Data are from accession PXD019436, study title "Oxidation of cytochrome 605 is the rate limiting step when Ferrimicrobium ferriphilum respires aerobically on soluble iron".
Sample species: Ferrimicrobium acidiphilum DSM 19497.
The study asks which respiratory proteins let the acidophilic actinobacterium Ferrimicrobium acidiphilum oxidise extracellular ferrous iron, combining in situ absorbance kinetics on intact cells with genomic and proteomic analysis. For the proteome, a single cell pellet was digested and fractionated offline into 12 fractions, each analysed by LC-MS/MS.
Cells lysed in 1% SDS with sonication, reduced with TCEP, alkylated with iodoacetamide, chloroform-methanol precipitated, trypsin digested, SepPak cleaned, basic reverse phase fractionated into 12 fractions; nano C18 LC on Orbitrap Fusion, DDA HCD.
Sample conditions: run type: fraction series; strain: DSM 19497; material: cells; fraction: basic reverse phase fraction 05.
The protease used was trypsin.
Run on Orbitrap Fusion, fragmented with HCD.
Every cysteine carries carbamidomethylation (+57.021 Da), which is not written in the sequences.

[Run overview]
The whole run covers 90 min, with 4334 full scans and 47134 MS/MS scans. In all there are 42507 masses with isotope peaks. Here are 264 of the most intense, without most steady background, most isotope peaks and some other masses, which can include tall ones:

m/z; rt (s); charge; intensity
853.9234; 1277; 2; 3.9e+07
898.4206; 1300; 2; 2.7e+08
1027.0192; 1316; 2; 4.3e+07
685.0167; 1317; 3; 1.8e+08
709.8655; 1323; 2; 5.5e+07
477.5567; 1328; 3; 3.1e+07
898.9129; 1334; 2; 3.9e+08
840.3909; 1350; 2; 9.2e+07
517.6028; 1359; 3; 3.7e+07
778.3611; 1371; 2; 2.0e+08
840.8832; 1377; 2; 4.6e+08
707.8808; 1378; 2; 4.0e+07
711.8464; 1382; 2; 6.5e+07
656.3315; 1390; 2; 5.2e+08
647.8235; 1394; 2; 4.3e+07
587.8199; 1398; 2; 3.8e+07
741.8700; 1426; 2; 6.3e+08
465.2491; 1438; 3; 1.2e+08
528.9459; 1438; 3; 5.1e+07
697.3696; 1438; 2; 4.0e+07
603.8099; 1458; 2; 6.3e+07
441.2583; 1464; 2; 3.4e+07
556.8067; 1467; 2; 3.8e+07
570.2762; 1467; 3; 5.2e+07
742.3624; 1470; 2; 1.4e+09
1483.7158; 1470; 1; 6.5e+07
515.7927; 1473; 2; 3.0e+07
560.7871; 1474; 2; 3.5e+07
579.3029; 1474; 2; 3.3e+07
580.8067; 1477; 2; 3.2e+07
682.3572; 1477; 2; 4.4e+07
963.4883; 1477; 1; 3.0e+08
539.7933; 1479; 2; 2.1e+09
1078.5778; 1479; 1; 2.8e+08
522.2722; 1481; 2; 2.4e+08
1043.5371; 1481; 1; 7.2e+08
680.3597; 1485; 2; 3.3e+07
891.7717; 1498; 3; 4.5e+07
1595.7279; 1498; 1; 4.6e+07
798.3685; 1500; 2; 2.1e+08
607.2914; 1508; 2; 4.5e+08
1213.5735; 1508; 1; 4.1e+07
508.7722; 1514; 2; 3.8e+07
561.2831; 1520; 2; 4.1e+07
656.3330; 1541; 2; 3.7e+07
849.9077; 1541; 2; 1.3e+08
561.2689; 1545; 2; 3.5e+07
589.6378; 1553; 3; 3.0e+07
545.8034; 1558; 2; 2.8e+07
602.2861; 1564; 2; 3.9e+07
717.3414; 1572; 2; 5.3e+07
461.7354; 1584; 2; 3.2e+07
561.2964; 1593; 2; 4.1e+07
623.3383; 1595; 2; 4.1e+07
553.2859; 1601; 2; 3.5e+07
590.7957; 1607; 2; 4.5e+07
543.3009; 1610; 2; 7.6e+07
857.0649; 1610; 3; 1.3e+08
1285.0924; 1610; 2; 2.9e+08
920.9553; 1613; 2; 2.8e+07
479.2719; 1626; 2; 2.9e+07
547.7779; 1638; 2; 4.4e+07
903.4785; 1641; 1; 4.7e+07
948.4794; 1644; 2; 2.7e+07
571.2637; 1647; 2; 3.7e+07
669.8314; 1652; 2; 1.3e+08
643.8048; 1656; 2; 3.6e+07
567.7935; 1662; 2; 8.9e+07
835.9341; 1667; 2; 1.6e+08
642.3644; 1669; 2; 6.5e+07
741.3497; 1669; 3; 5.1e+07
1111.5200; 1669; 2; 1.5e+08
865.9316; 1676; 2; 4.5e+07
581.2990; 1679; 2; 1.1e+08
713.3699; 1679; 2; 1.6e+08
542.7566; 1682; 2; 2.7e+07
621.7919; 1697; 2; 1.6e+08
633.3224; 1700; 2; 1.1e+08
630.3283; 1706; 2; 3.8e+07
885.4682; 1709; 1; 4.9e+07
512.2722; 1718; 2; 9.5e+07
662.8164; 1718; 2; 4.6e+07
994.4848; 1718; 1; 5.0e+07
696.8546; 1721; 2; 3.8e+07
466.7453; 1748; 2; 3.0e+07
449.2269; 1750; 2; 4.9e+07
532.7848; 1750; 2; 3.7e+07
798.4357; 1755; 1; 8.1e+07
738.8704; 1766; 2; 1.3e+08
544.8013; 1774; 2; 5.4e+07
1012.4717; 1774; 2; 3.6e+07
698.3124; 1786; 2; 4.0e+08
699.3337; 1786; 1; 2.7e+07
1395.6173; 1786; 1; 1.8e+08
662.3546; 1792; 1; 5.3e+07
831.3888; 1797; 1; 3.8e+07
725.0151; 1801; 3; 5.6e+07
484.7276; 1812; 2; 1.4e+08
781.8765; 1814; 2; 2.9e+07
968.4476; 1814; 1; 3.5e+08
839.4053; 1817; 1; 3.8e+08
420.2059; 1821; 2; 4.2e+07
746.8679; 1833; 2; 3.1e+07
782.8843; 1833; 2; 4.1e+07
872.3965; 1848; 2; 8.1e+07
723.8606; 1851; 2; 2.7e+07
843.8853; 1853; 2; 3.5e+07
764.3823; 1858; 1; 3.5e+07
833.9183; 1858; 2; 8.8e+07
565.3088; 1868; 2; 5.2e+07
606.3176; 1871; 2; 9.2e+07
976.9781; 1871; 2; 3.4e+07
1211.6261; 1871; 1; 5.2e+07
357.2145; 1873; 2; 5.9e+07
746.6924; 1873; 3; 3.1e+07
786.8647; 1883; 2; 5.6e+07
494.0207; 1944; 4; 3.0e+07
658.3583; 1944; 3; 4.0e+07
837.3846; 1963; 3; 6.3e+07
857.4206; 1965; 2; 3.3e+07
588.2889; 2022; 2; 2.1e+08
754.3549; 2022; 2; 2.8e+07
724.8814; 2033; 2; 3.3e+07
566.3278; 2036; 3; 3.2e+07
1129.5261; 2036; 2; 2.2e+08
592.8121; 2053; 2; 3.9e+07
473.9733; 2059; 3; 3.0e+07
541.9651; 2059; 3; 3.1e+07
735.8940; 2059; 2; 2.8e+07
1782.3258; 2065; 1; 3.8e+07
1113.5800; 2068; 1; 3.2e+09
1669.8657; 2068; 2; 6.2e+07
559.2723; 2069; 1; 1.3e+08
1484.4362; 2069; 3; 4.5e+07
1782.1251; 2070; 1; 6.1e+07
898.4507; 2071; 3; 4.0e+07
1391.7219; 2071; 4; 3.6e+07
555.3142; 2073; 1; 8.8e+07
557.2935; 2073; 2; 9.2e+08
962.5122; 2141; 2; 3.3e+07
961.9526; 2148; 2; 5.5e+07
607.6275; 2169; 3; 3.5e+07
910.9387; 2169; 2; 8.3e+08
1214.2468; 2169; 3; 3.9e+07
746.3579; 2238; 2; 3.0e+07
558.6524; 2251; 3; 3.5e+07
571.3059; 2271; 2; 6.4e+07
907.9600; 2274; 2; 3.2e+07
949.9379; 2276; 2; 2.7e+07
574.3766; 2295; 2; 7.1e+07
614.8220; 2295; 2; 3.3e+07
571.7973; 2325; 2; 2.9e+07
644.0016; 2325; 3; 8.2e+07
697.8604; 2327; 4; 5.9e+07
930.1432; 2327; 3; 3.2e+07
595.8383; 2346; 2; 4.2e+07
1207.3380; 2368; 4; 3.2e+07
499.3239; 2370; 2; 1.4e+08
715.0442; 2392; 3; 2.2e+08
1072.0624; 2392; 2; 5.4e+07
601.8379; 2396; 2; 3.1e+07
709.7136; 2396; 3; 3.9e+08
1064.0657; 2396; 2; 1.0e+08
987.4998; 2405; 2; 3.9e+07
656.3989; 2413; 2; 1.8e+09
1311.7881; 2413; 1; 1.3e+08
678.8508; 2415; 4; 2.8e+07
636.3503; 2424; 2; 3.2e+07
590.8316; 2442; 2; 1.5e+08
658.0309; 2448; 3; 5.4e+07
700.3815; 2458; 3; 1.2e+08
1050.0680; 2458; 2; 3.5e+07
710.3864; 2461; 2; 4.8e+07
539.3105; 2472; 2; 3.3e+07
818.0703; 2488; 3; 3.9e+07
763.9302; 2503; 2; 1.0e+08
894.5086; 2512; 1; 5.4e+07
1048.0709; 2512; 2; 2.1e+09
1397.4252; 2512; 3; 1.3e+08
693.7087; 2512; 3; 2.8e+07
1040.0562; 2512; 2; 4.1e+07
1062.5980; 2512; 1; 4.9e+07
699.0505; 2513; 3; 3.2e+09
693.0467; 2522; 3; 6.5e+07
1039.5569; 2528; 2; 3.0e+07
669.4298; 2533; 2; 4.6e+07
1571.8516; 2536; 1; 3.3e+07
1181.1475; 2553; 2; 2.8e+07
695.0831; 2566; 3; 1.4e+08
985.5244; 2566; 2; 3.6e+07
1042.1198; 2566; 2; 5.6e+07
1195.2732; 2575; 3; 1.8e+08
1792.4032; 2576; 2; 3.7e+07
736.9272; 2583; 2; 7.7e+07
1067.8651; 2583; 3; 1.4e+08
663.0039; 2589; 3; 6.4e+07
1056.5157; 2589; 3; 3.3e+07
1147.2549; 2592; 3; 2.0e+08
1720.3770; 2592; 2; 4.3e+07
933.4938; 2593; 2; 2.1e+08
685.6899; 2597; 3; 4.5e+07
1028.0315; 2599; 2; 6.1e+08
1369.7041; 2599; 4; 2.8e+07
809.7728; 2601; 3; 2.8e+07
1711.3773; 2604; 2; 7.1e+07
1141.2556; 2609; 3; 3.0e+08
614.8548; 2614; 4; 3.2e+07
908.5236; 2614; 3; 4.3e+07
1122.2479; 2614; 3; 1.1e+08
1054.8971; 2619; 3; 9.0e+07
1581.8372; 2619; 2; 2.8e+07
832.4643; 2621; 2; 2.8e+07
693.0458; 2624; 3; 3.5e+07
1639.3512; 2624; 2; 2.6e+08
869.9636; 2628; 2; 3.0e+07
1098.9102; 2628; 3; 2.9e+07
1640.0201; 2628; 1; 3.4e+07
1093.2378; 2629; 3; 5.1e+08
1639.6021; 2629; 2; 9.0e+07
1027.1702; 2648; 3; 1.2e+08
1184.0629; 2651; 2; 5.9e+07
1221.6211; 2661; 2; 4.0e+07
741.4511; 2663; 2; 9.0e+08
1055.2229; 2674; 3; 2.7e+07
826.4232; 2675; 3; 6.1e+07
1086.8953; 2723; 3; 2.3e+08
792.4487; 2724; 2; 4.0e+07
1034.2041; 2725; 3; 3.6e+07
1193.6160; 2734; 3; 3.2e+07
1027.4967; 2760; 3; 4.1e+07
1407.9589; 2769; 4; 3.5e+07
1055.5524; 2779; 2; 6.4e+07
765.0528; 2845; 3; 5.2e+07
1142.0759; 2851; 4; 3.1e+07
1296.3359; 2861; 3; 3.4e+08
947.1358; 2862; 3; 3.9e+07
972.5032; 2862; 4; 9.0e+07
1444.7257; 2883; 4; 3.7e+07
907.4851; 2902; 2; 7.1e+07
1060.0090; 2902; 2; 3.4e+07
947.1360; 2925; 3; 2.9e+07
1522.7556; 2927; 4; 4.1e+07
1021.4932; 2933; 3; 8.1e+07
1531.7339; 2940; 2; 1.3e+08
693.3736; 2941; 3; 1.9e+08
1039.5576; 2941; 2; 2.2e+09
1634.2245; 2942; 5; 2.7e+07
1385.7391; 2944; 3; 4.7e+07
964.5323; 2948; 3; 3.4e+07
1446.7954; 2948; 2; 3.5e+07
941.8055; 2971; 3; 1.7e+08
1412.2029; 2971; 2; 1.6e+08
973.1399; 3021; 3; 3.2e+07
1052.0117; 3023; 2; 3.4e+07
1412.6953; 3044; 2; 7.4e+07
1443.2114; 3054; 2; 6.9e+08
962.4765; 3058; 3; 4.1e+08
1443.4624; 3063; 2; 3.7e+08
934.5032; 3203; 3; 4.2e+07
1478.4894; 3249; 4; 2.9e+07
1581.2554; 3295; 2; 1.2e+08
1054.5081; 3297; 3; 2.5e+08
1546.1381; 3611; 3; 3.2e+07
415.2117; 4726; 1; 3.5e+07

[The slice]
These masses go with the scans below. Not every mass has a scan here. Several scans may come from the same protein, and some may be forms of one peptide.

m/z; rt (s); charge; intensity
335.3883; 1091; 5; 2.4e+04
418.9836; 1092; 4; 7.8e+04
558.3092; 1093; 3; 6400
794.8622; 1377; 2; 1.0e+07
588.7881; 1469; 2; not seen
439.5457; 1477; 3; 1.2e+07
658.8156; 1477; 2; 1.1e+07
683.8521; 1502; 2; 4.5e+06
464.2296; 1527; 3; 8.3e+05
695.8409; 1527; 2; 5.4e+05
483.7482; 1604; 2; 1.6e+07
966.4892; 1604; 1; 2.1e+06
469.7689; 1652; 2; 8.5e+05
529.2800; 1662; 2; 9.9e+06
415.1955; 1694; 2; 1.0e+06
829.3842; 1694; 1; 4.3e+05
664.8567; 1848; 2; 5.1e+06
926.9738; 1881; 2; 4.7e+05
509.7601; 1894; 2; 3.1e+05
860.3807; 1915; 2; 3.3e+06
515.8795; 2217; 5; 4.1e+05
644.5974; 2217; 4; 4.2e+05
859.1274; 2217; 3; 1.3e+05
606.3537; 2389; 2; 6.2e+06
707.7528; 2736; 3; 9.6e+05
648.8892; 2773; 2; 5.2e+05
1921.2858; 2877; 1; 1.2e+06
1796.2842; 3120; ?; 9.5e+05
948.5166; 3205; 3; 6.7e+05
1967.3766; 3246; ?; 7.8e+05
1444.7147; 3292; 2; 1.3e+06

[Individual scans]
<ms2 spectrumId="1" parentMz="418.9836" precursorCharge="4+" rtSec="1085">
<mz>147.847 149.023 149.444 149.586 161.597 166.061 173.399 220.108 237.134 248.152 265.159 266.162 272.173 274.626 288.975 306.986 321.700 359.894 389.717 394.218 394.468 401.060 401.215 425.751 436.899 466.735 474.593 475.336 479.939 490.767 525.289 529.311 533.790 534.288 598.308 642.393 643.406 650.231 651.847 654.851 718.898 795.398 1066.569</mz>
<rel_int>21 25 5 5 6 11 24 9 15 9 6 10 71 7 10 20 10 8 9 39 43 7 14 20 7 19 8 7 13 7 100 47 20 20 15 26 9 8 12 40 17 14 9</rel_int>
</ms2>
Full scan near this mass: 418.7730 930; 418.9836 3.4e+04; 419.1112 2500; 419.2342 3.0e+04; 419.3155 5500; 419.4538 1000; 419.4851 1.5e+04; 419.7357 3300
Matches:
- VHKLESEAHLKEPR: 99%
Assigned peaks:
y2 272.173
y3 401.215
y4 529.311
y4 2+ 265.159
y5 642.393
y5 2+ 321.700
y7 2+ 425.751
y9 1066.569
y9 2+ 533.790
y10 2+ 598.308
y11 2+ 654.851
y11 3+ 436.899
y12 2+ 718.898
y13 3+ 525.289
y13 4+ 394.218
b2 237.134
HK internal 266.162
y13 4+ M+1 394.468
y9 2+ M+1 534.288

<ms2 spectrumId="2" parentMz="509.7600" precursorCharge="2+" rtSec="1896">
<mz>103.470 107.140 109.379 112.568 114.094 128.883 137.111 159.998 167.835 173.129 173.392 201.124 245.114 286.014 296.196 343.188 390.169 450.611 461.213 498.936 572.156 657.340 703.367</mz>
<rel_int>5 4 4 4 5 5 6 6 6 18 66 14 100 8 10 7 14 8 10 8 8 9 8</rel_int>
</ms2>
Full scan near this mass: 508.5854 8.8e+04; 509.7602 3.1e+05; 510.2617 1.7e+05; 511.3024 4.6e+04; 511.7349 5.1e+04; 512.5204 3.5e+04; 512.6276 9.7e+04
Matches:
- VTILEM(ox)APE: 75%
Assigned peaks:
y2 245.114
b2 201.124
b6 703.367
b3-H2O 296.196
a2 173.129
LEM(ox) internal 390.169

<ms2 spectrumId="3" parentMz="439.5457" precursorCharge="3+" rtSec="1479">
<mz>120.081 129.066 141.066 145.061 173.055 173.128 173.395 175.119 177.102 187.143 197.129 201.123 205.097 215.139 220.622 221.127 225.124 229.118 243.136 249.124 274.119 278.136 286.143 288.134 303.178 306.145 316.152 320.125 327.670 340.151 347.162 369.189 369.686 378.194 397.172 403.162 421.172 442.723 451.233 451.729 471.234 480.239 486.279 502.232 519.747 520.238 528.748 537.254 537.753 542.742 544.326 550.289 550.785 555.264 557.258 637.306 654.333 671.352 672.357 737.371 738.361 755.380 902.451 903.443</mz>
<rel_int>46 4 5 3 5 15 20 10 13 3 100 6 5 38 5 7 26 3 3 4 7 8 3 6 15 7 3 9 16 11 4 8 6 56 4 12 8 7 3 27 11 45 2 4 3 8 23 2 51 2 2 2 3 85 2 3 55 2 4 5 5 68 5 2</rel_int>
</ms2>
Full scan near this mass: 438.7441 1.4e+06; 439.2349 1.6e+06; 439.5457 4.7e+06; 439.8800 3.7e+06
Matches:
- ELDGFTVDHQR: 99%
Assigned peaks:
y1 175.119
y2 303.178
y3 2+ 220.622
y4 555.264
y4 2+ 278.136
y5 654.333
y5 2+ 327.670
y6 755.380
y6 2+ 378.194
y7 902.451
y7 2+ 451.729
y8 2+ 480.239
y9 2+ 537.753
b2 243.136
y4-H2O 537.254
y5-NH3 637.306
y6-H2O 737.371
y6-NH3 738.361
y6-H2O 2+ 369.189
y7-H2O 2+ 442.723
y8-H2O 2+ 471.234
y9-H2O 2+ 528.748
b2-H2O 225.124
b3-H2O 340.151
b4-H2O 397.172
a2 215.139
DG-CO internal 145.061
DG internal 173.055
TV-CO internal 173.128
GF-CO internal 177.102
TV internal 201.123
GF internal 205.097
FT-CO internal 221.127
LD internal 229.118
FT internal 249.124
GFT-H2O internal 288.134
GFT internal 306.145
TVD internal 316.152
DGF internal 320.125
DGFT internal 421.172
immonium F 120.081

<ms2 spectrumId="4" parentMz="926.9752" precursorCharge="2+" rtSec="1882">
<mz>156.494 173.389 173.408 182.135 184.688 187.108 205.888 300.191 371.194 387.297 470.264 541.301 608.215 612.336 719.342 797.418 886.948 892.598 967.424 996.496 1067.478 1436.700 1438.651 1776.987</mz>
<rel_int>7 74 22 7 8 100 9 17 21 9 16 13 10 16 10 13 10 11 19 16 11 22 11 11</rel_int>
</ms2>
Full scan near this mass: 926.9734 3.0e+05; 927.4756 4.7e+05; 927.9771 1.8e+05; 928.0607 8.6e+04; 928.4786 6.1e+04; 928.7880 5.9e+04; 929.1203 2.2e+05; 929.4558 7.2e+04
Matches:
- VAAEVAAGQQAGNDATVIPA: 90%
Assigned peaks:
y2 187.108
y3 300.191
b4 371.194
b5 470.264
b6 541.301
b7 612.336
b9 797.418
b11 996.496
b16-H2O 1436.700

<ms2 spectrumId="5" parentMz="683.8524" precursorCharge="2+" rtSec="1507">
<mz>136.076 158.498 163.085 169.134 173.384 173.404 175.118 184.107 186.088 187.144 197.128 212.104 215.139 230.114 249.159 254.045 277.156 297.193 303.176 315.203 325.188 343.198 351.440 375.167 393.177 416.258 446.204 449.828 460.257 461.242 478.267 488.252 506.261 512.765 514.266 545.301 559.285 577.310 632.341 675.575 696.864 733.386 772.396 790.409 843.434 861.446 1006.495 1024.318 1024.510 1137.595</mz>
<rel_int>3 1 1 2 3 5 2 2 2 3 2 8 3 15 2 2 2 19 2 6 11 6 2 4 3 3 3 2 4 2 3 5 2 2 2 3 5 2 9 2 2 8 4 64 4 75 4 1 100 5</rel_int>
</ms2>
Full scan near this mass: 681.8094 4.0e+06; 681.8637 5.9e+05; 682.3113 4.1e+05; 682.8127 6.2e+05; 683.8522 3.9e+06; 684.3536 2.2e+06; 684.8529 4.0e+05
Matches:
- AGTIYAGTSEIQR: 99%
Assigned peaks:
y1 175.118
y2 303.176
y3 416.258
y4 545.301
y5 632.341
y6 733.386
y7 790.409
y8 861.446
y9 1024.510
y9 2+ 512.765
y10 1137.595
b3 230.114
b4 343.198
b5 506.261
y7-H2O 772.396
y8-H2O 843.434
y9-H2O 1006.495
b3-H2O 212.104
b4-H2O 325.188
b5-H2O 488.252
b6-H2O 559.285
a4 315.203
a5 478.267
TI-CO internal 187.144
TI-H2O internal 197.128
TI internal 215.139
IY-CO internal 249.159
IY internal 277.156
YAGT internal 393.177
immonium Y 136.076

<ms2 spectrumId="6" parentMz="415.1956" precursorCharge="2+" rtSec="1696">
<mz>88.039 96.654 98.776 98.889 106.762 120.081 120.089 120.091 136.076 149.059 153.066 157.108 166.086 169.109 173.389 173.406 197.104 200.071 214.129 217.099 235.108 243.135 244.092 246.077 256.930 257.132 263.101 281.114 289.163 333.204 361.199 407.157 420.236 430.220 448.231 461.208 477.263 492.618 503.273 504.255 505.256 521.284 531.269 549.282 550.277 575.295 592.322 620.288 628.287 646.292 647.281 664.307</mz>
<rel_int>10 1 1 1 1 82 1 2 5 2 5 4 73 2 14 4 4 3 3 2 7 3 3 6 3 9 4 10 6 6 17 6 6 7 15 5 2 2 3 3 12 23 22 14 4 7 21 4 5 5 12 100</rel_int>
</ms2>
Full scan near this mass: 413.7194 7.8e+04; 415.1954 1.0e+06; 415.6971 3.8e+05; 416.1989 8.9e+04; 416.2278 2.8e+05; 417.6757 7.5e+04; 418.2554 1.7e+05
Matches:
- RGFSTDF: 98%
Assigned peaks:
y1 166.086
y2 281.114
b2 214.129
b3 361.199
b4 448.231
b5 549.282
b6 664.307
y2-H2O 263.101
b2-NH3 197.104
b4-H2O 430.220
b5-H2O 531.269
b6-H2O 646.292
b6-NH3 647.281
a3 333.204
a4 420.236
a5 521.284
FS-H2O internal 217.099
FS internal 235.108
immonium D 88.039
immonium F 120.081

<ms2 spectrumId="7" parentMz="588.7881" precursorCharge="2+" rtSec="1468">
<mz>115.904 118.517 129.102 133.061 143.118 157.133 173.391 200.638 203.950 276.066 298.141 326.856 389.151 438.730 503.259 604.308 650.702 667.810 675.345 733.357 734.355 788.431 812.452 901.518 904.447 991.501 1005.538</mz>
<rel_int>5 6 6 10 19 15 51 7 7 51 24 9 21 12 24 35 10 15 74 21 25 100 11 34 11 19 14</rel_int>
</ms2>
Matches:
- DCILATGSSPR: 99%
Assigned peaks:
y5 503.259
y6 604.308
y7 675.345
y8 788.431
y9 901.518
b2 276.066
b3 389.151

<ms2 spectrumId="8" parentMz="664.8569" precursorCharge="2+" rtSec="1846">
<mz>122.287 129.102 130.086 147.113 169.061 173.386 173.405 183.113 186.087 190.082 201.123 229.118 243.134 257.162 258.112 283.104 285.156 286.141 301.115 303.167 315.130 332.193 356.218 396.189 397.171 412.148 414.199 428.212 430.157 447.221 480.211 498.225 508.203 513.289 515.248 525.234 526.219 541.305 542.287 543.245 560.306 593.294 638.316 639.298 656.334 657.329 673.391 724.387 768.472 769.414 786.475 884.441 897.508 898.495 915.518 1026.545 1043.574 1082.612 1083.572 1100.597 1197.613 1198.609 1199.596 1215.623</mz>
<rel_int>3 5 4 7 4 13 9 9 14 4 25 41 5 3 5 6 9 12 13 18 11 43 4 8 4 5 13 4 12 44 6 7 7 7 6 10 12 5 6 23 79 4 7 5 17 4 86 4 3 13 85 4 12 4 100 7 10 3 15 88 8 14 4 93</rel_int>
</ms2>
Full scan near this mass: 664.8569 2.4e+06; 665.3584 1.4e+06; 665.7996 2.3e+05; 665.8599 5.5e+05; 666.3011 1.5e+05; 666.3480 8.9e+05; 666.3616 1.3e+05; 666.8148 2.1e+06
Matches:
- IDGQELILDGQK: 99%
Assigned peaks:
y1 147.113
y3 332.193
y4 447.221
y5 560.306
y6 673.391
y7 786.475
y8 915.518
y9 1043.574
y10 1100.597
y11 1215.623
b2 229.118
b3 286.141
b4 414.199
b5 543.245
b6 656.334
b7 769.414
y1-H2O 129.102
y1-NH3 130.086
y2-H2O 257.162
y7-H2O 768.472
y8-H2O 897.508
y8-NH3 898.495
y9-NH3 1026.545
y9-H2O 2+ 513.289
y10-NH3 1083.572
y11-H2O 1197.613
y11-NH3 1198.609
b4-H2O 396.189
b4-NH3 397.171
b5-H2O 525.234
b5-NH3 526.219
b6-H2O 638.316
b6-NH3 639.298
a2 201.123
a5 515.248
GQ internal 186.087
EL internal 243.134
QE internal 258.112
DGQ internal 301.115
GQE internal 315.130
ELI internal 356.218
GQEL internal 428.212
DGQE internal 430.157

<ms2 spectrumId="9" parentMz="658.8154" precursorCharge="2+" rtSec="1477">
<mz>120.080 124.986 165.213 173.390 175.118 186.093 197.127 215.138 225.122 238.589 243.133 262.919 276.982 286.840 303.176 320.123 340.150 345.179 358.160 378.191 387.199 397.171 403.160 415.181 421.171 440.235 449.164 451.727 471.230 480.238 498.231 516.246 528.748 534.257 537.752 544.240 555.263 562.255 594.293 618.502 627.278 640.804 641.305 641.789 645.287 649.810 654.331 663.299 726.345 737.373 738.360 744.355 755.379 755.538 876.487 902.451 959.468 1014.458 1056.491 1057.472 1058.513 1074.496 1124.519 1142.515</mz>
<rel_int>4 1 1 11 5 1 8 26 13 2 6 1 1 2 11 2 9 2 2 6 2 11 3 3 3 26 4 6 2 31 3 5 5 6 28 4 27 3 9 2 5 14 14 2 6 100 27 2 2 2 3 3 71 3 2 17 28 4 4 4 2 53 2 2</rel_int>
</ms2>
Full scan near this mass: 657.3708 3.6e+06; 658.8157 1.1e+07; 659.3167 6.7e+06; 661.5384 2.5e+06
The same neutral mass as scan 3, at another charge and at about the same time. Recurring here: scan 3's y4, y5, y6, y6 2+, y7, y7 2+, y8 2+ and y9 2+.
Matches:
- ELDGFTVDHQR: 99%
Assigned peaks:
y1 175.118
y2 303.176
y3 440.235
y4 555.263
y5 654.331
y6 755.379
y6 2+ 378.191
y7 902.451
y7 2+ 451.727
y8 959.468
y8 2+ 480.238
y9 1074.496
y9 2+ 537.752
y10 2+ 594.293
b2 243.133
b3 358.160
b4 415.181
b5 562.255
b6 663.299
b9 1014.458
b10 1142.515
y6-H2O 737.373
y8-H2O 2+ 471.230
y9-H2O 1056.491
y9-NH3 1057.472
y9-H2O 2+ 528.748
b2-H2O 225.122
b3-H2O 340.150
b4-H2O 397.171
b5-H2O 544.240
b6-H2O 645.287
b7-H2O 744.355
a2 215.138
a5 534.257
prec-H2O 2+ 649.810
DGF internal 320.123
DGFT internal 421.171
immonium F 120.080

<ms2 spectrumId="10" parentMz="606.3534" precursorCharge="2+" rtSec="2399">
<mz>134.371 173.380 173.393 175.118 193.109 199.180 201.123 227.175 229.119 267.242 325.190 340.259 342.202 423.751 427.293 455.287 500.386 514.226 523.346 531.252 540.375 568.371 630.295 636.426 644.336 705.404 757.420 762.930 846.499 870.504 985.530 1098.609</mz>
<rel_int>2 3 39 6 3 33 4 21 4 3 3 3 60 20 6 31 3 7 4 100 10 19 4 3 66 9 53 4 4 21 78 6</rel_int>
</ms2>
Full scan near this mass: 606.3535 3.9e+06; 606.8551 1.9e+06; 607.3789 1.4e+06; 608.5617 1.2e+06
Matches:
- LLDLLLPSGDR: 99%
Assigned peaks:
y1 175.118
y5 531.252
y6 644.336
y7 757.420
y8 870.504
y9 985.530
y10 1098.609
b2 227.175
b3 342.202
b4 455.287
b5 568.371
y5-NH3 514.226
a2 199.180
a4 427.293
a5 540.375
LD-CO internal 201.123
LD internal 229.119
LLL internal 340.259

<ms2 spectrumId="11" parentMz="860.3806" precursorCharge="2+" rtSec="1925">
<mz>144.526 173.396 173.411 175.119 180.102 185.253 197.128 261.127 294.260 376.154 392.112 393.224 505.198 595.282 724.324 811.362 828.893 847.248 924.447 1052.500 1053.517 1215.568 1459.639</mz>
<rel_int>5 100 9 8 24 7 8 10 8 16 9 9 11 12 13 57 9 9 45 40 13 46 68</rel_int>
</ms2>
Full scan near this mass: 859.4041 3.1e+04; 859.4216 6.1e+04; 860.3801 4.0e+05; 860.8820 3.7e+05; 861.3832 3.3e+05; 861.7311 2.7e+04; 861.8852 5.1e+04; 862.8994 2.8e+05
Matches:
- LM(ox)DEYQLSESDAFR: 99%
Assigned peaks:
y1 175.119
y3 393.224
y5 595.282
y6 724.324
y7 811.362
y8 924.447
y9 1052.500
y10 1215.568
y12 1459.639
b2 261.127
b3 376.154
b4 505.198
b2-CH4SO 197.128
M(ox)DE internal 392.112

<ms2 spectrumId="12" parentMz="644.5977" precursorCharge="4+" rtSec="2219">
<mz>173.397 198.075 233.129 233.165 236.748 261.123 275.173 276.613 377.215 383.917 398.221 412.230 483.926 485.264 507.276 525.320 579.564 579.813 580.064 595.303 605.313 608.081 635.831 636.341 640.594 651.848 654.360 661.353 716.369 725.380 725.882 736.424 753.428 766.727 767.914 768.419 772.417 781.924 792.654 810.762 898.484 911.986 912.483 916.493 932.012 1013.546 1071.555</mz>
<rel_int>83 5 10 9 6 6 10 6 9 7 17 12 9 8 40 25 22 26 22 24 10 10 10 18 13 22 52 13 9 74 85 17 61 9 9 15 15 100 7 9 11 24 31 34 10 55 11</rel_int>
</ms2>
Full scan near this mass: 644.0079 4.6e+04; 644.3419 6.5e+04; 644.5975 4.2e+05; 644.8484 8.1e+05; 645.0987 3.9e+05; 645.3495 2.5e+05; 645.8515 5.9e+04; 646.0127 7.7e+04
Matches:
- FLHSDISSIAHLQIPYVELHGAK: 99%
Assigned peaks:
y3 275.173
y4 412.230
y5 525.320
y6 654.360
y7 753.428
y7 2+ 377.215
y8 916.493
y9 1013.546
y9 2+ 507.276
y17 2+ 932.012
y21 3+ 772.417
y21 4+ 579.564
b3 398.221
b10 1071.555
b12 2+ 661.353
b13 2+ 725.380
b13 3+ 483.926
b14 2+ 781.924
b16 2+ 911.986
y6-H2O 636.341
y8-H2O 898.484
b13-H2O 2+ 716.369
a2 233.165
PY-CO internal 233.129
PY internal 261.123
y21 4+ M+1 579.813
y21 4+ M+2 580.064
b13 2+ M+1 725.882
b16 2+ M+1 912.483

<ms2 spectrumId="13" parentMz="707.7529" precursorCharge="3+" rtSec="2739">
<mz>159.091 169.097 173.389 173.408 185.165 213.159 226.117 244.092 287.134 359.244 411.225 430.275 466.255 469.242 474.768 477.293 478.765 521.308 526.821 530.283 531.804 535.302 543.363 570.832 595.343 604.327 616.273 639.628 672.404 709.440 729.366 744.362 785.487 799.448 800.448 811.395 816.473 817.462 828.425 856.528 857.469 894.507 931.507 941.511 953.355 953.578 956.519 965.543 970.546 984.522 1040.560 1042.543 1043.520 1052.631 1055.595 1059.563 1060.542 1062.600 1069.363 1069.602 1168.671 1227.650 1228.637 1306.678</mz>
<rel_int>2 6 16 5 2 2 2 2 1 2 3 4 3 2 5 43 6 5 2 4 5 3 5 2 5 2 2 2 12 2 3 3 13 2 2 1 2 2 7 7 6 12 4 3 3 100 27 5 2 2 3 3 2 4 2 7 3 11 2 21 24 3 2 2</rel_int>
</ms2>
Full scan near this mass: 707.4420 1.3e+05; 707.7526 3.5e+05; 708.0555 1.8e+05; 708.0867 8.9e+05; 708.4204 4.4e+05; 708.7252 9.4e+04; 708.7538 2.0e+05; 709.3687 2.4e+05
Matches:
- LVKPFQAGDLVPAIELALAR: 99%
Assigned peaks:
y3 359.244
y4 430.275
y5 543.363
y6 672.404
y7 785.487
y8 856.528
y9 953.578
y9 2+ 477.293
y10 1052.631
y10 2+ 526.821
b2 213.159
b9 956.519
b9 2+ 478.765
b10 1069.602
b10 2+ 535.302
b11 1168.671
b19-NH3 2+ 965.543
a2 185.165
PA internal 169.097
AGD internal 244.092
PAIE internal 411.225
PAIELA internal 595.343
PFQAGD internal 616.273

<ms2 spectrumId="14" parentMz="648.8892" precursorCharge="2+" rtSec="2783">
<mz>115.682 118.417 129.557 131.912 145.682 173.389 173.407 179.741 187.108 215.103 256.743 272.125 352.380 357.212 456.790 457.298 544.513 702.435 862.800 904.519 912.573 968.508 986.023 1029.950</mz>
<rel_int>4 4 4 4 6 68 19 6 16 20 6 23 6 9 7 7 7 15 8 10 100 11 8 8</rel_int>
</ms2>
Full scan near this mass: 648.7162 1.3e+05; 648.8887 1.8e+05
Matches:
- VDGLPILIMGLR: 90%
Assigned peaks:
y6 702.435
y8 912.573
y8 2+ 456.790
b2 215.103
b3 272.125
a2 187.108

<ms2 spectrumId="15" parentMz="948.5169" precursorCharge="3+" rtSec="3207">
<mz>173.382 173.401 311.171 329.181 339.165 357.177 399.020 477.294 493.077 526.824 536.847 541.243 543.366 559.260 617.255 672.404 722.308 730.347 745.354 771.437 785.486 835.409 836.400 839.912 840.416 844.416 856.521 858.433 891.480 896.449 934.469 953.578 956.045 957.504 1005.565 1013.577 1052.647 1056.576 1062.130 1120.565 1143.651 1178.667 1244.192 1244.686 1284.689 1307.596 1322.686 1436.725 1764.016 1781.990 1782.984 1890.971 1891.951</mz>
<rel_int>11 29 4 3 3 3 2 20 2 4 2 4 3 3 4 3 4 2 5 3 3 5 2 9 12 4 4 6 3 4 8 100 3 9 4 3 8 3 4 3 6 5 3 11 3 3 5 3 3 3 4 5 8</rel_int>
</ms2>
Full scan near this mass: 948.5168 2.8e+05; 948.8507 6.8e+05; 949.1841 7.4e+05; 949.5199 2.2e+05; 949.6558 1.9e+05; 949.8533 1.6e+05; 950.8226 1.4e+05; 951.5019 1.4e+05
Compared with scan 13, the neutral mass is about 722.29 Da heavier. Recurring here: that scan's y5, y6, y7, y8, y9, y9 2+, y10 and y10 2+. Shifted by that mass, divided by the ion's charge: that scan's b9 2+ to 839.912 (b16 2+ here), b10 2+ to 896.449 (b17 2+ here), b11 to 1890.971 (b18 here).
Matches:
- EAGVMAYLVKPFQ(deam)AGDLVPAIELALAR: 90%
Assigned peaks:
y5 543.366
y6 672.404
y7 785.486
y8 856.521
y9 953.578
y9 2+ 477.294
y10 1052.647
y10 2+ 526.824
y17 1781.990
y17 2+ 891.480
y22 2+ 1178.667
y23 2+ 1244.192
b4 357.177
b6 559.260
b7 722.308
b8 835.409
b9 934.469
b16 2+ 839.912
b17 2+ 896.449
b18 1890.971
b4-H2O 339.165
b6-H2O 541.243
a4 329.181
PFQ(deam)AGD internal 617.255
b16 2+ M+1 840.416
y17 M+1 1782.984

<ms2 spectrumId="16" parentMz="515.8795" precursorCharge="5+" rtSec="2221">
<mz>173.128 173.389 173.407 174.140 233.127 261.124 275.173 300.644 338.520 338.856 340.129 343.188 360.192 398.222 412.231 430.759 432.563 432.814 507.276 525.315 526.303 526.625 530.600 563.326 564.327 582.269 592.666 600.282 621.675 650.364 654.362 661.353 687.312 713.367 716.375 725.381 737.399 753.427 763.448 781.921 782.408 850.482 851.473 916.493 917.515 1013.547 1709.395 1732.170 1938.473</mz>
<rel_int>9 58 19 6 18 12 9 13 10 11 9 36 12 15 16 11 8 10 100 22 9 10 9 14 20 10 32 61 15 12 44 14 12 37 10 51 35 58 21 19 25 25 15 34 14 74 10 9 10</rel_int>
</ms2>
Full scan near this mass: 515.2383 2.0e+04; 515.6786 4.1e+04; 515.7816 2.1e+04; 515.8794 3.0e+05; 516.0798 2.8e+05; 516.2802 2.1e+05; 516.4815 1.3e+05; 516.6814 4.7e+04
Same neutral mass as scan 12, in a different charge state and at about the same time. Recurring here: scan 12's y3, y4, y5, y6, y7, y8, y9 and y9 2+.
Matches:
- FLHSDISSIAHLQIPYVELHGAK: 99%
Assigned peaks:
y3 275.173
y4 412.231
y5 525.315
y6 654.362
y7 753.427
y8 916.493
y9 1013.547
y9 2+ 507.276
y9 3+ 338.520
y16 3+ 592.666
y17 3+ 621.675
b3 398.222
b5 600.282
b5 2+ 300.644
b6 713.367
b12 2+ 661.353
b13 2+ 725.381
b14 2+ 781.921
b5-H2O 582.269
b13-H2O 2+ 716.375
PY-CO internal 233.127
PY internal 261.124
HSD internal 340.129
PYV internal 360.192
y9 3+ M+1 338.856

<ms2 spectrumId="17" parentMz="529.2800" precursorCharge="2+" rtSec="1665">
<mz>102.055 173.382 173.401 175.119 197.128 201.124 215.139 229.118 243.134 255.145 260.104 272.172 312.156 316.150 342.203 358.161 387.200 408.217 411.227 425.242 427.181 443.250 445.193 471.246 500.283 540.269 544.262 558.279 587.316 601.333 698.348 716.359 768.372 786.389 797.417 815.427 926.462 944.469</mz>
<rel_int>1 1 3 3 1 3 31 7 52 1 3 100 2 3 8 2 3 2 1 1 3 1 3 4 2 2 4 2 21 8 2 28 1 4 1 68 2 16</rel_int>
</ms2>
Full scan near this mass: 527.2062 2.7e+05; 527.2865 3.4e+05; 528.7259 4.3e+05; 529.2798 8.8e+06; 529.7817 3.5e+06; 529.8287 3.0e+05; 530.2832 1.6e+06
Matches:
- IEVESLDPR: 99%
Assigned peaks:
y1 175.119
y2 272.172
y3 387.200
y4 500.283
y5 587.316
y6 716.359
y7 815.427
y7 2+ 408.217
y8 944.469
b2 243.134
b3 342.203
b4 471.246
b5 558.279
b7 786.389
y2-NH3 255.145
y6-H2O 698.348
y7-H2O 797.417
y8-H2O 926.462
b5-H2O 540.269
b7-H2O 768.372
a2 215.139
a4 443.250
SL internal 201.124
EV internal 229.118
VES internal 316.150
EVE internal 358.161
EVES internal 445.193
immonium E 102.055

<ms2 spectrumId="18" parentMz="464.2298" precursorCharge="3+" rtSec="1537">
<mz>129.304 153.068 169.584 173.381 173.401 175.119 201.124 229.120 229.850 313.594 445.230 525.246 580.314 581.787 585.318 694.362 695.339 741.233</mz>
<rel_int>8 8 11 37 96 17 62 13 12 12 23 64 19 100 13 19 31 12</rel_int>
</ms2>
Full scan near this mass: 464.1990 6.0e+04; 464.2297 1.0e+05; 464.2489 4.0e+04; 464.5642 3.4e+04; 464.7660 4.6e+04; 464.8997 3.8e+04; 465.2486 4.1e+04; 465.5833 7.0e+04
Matches:
- DILCGDVTDARR: 90%
Assigned peaks:
y1 175.119
y8 2+ 445.230
y9 2+ 525.246
y10 2+ 581.787
b2 229.120
a2 201.124

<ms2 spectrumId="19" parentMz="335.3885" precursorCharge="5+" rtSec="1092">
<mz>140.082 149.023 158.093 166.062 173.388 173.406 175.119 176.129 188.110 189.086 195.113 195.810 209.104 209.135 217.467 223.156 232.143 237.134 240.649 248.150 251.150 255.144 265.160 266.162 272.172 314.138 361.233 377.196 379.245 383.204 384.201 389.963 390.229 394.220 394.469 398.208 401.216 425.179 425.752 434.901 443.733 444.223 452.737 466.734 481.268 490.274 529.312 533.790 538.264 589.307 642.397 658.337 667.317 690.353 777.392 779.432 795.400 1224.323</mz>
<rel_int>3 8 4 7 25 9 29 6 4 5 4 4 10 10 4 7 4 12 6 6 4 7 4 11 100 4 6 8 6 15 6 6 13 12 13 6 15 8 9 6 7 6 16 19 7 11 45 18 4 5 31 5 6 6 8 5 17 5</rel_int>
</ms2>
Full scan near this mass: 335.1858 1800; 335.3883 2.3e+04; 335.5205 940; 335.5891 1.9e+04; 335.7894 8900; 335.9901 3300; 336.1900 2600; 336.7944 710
The same neutral mass as scan 1, in a different charge state and at about the same time. Recurring here: that scan's b2, y2, y3, y4, y4 2+, y5, y7 2+ and y9 2+.
Matches:
- VHKLESEAHLKEPR: 99%
Assigned peaks:
y1 175.119
y2 272.172
y3 401.216
y4 529.312
y4 2+ 265.160
y5 642.397
y6 2+ 390.229
y7 2+ 425.752
y8 2+ 490.274
y9 2+ 533.790
b2 237.134
y1-NH3 158.093
y2-NH3 255.144
y3-H2O 383.204
y8-H2O 2+ 481.268
y10-H2O 2+ 589.307
AH internal 209.104
HL-CO internal 223.156
HL internal 251.150
HK internal 266.162
HKL internal 379.245
SEAH internal 425.179

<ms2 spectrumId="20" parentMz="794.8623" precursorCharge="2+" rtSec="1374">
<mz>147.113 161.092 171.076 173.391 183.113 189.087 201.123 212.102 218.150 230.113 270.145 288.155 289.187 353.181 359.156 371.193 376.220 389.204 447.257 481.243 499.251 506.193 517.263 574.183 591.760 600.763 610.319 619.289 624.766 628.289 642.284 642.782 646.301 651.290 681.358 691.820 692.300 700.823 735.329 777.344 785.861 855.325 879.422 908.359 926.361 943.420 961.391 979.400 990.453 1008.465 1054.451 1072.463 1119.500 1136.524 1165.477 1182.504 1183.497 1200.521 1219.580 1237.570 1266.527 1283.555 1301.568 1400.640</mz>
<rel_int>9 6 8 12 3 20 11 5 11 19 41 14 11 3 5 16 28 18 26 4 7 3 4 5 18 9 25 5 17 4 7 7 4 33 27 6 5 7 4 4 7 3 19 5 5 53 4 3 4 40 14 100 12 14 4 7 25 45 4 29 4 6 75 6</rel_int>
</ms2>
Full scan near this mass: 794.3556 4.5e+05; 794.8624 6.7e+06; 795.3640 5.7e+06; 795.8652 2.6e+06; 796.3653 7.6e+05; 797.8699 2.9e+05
Matches: unassigned

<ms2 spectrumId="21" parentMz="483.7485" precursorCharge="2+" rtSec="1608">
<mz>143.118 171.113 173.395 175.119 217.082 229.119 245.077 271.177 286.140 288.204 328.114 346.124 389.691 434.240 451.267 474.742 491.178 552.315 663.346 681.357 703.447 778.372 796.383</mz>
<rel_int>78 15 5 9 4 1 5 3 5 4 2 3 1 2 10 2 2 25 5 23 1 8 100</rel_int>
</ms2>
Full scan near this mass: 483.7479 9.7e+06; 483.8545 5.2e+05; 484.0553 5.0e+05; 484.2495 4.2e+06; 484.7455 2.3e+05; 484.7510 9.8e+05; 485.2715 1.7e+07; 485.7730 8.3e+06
Matches:
- GIDETYLR: 99%
Assigned peaks:
y1 175.119
y2 288.204
y3 451.267
y4 552.315
y5 681.357
y6 796.383
b2 171.113
b3 286.140
y2-NH3 271.177
y3-NH3 434.240
y5-H2O 663.346
y6-H2O 778.372
y6-H2O 2+ 389.691
a2 143.118
prec-H2O 2+ 474.742
DE-CO internal 217.082
ID internal 229.119
DE internal 245.077
DET-H2O internal 328.114
DET internal 346.124

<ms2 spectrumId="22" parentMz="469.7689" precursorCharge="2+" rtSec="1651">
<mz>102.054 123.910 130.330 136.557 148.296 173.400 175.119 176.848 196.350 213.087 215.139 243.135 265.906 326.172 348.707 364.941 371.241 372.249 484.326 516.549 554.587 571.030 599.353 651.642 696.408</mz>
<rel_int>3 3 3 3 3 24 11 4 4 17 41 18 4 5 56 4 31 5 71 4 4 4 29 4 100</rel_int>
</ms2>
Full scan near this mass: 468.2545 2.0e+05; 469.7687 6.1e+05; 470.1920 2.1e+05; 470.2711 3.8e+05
Matches:
- IEPDLPVR: 99%
Assigned peaks:
y1 175.119
y3 371.241
y4 484.326
y5 599.353
y6 696.408
y6 2+ 348.707
b2 243.135
a2 215.139
PD internal 213.087
PDL internal 326.172
immonium E 102.054

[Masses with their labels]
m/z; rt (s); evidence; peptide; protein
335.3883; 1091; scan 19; VHKLESEAHLKEPR; Alternative oxidase (A0A0D8FVW5)
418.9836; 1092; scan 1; VHKLESEAHLKEPR; Alternative oxidase (A0A0D8FVW5)
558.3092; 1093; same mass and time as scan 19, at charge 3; VHKLESEAHLKEPR; Alternative oxidase (A0A0D8FVW5)
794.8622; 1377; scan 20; unknown; -
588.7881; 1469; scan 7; DCILATGSSPR; pdhD1
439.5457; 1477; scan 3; ELDGFTVDHQR; pdhD1
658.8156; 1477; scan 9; ELDGFTVDHQR; pdhD1
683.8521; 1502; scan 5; AGTIYAGTSEIQR; acrC
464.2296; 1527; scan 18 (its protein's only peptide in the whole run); DILCGDVTDARR; trpD (rests on one peptide)
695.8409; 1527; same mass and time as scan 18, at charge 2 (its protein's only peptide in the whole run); DILCGDVTDARR; trpD (rests on one peptide)
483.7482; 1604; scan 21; GIDETYLR; Alternative oxidase (A0A0D8FVW5)
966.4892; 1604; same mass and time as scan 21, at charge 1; GIDETYLR; Alternative oxidase (A0A0D8FVW5)
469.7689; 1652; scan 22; IEPDLPVR; doeB
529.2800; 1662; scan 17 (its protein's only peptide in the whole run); IEVESLDPR; bchI1 (rests on one peptide)
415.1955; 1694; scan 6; RGFSTDF; Cytochrome aa3 subunit 3 (A0A0D8FRA8)
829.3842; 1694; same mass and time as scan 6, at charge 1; RGFSTDF; Cytochrome aa3 subunit 3 (A0A0D8FRA8)
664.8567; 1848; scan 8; IDGQELILDGQK; acrC
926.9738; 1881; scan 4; VAAEVAAGQQAGNDATVIPA; pdhD1
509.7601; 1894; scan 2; VTILEM(ox)APE (uncertain); pdhD1, if the peptide is right
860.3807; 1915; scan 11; LM(ox)DEYQLSESDAFR; pdtaR
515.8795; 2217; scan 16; FLHSDISSIAHLQIPYVELHGAK; doeB
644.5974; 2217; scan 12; FLHSDISSIAHLQIPYVELHGAK; doeB
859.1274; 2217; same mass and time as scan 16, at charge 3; FLHSDISSIAHLQIPYVELHGAK; doeB
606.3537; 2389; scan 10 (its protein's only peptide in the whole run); LLDLLLPSGDR; betI1 (rests on one peptide)
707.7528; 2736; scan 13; LVKPFQAGDLVPAIELALAR; pdtaR
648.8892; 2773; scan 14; VDGLPILIMGLR; pgsA2
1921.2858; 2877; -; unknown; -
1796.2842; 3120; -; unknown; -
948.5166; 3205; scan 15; EAGVMAYLVKPFQ(deam)AGDLVPAIELALAR; pdtaR
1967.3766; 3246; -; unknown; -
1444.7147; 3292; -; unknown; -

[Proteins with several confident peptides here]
- Scans 1, 19 and 21: 2 peptides of Alternative oxidase (FEAC_08720, A0A0D8FVW5). These scans cover residues 142-149 and 233-246 of its 248 residues.
- Scans 3, 4, 7 and 9: 3 peptides of Dihydrolipoyl dehydrogenase (pdhD1, A0A0D8FUU0). These scans cover residues 142-163 and 333-352 of its 478 residues. Scan 2 may belong here too.
- Scans 5 and 8: 2 peptides of Acryloyl-CoA reductase (NADH) (acrC, A0A0D8FYG6). These scans cover residues 149-160 and 393-405 of its 421 residues.
- Scans 11, 13 and 15: 3 peptides of Putative transcriptional regulatory protein pdtaR (pdtaR, A0A0D8FS13). These scans cover residues 94-120 and 158-171 of its 201 residues.
- Scans 12, 16 and 22: 2 peptides of N-alpha-acetyl-L-2,4-diaminobutyric acid deacetylase (doeB, A0A0D8FQJ0). These scans cover residues 5-27 and 225-232 of its 310 residues.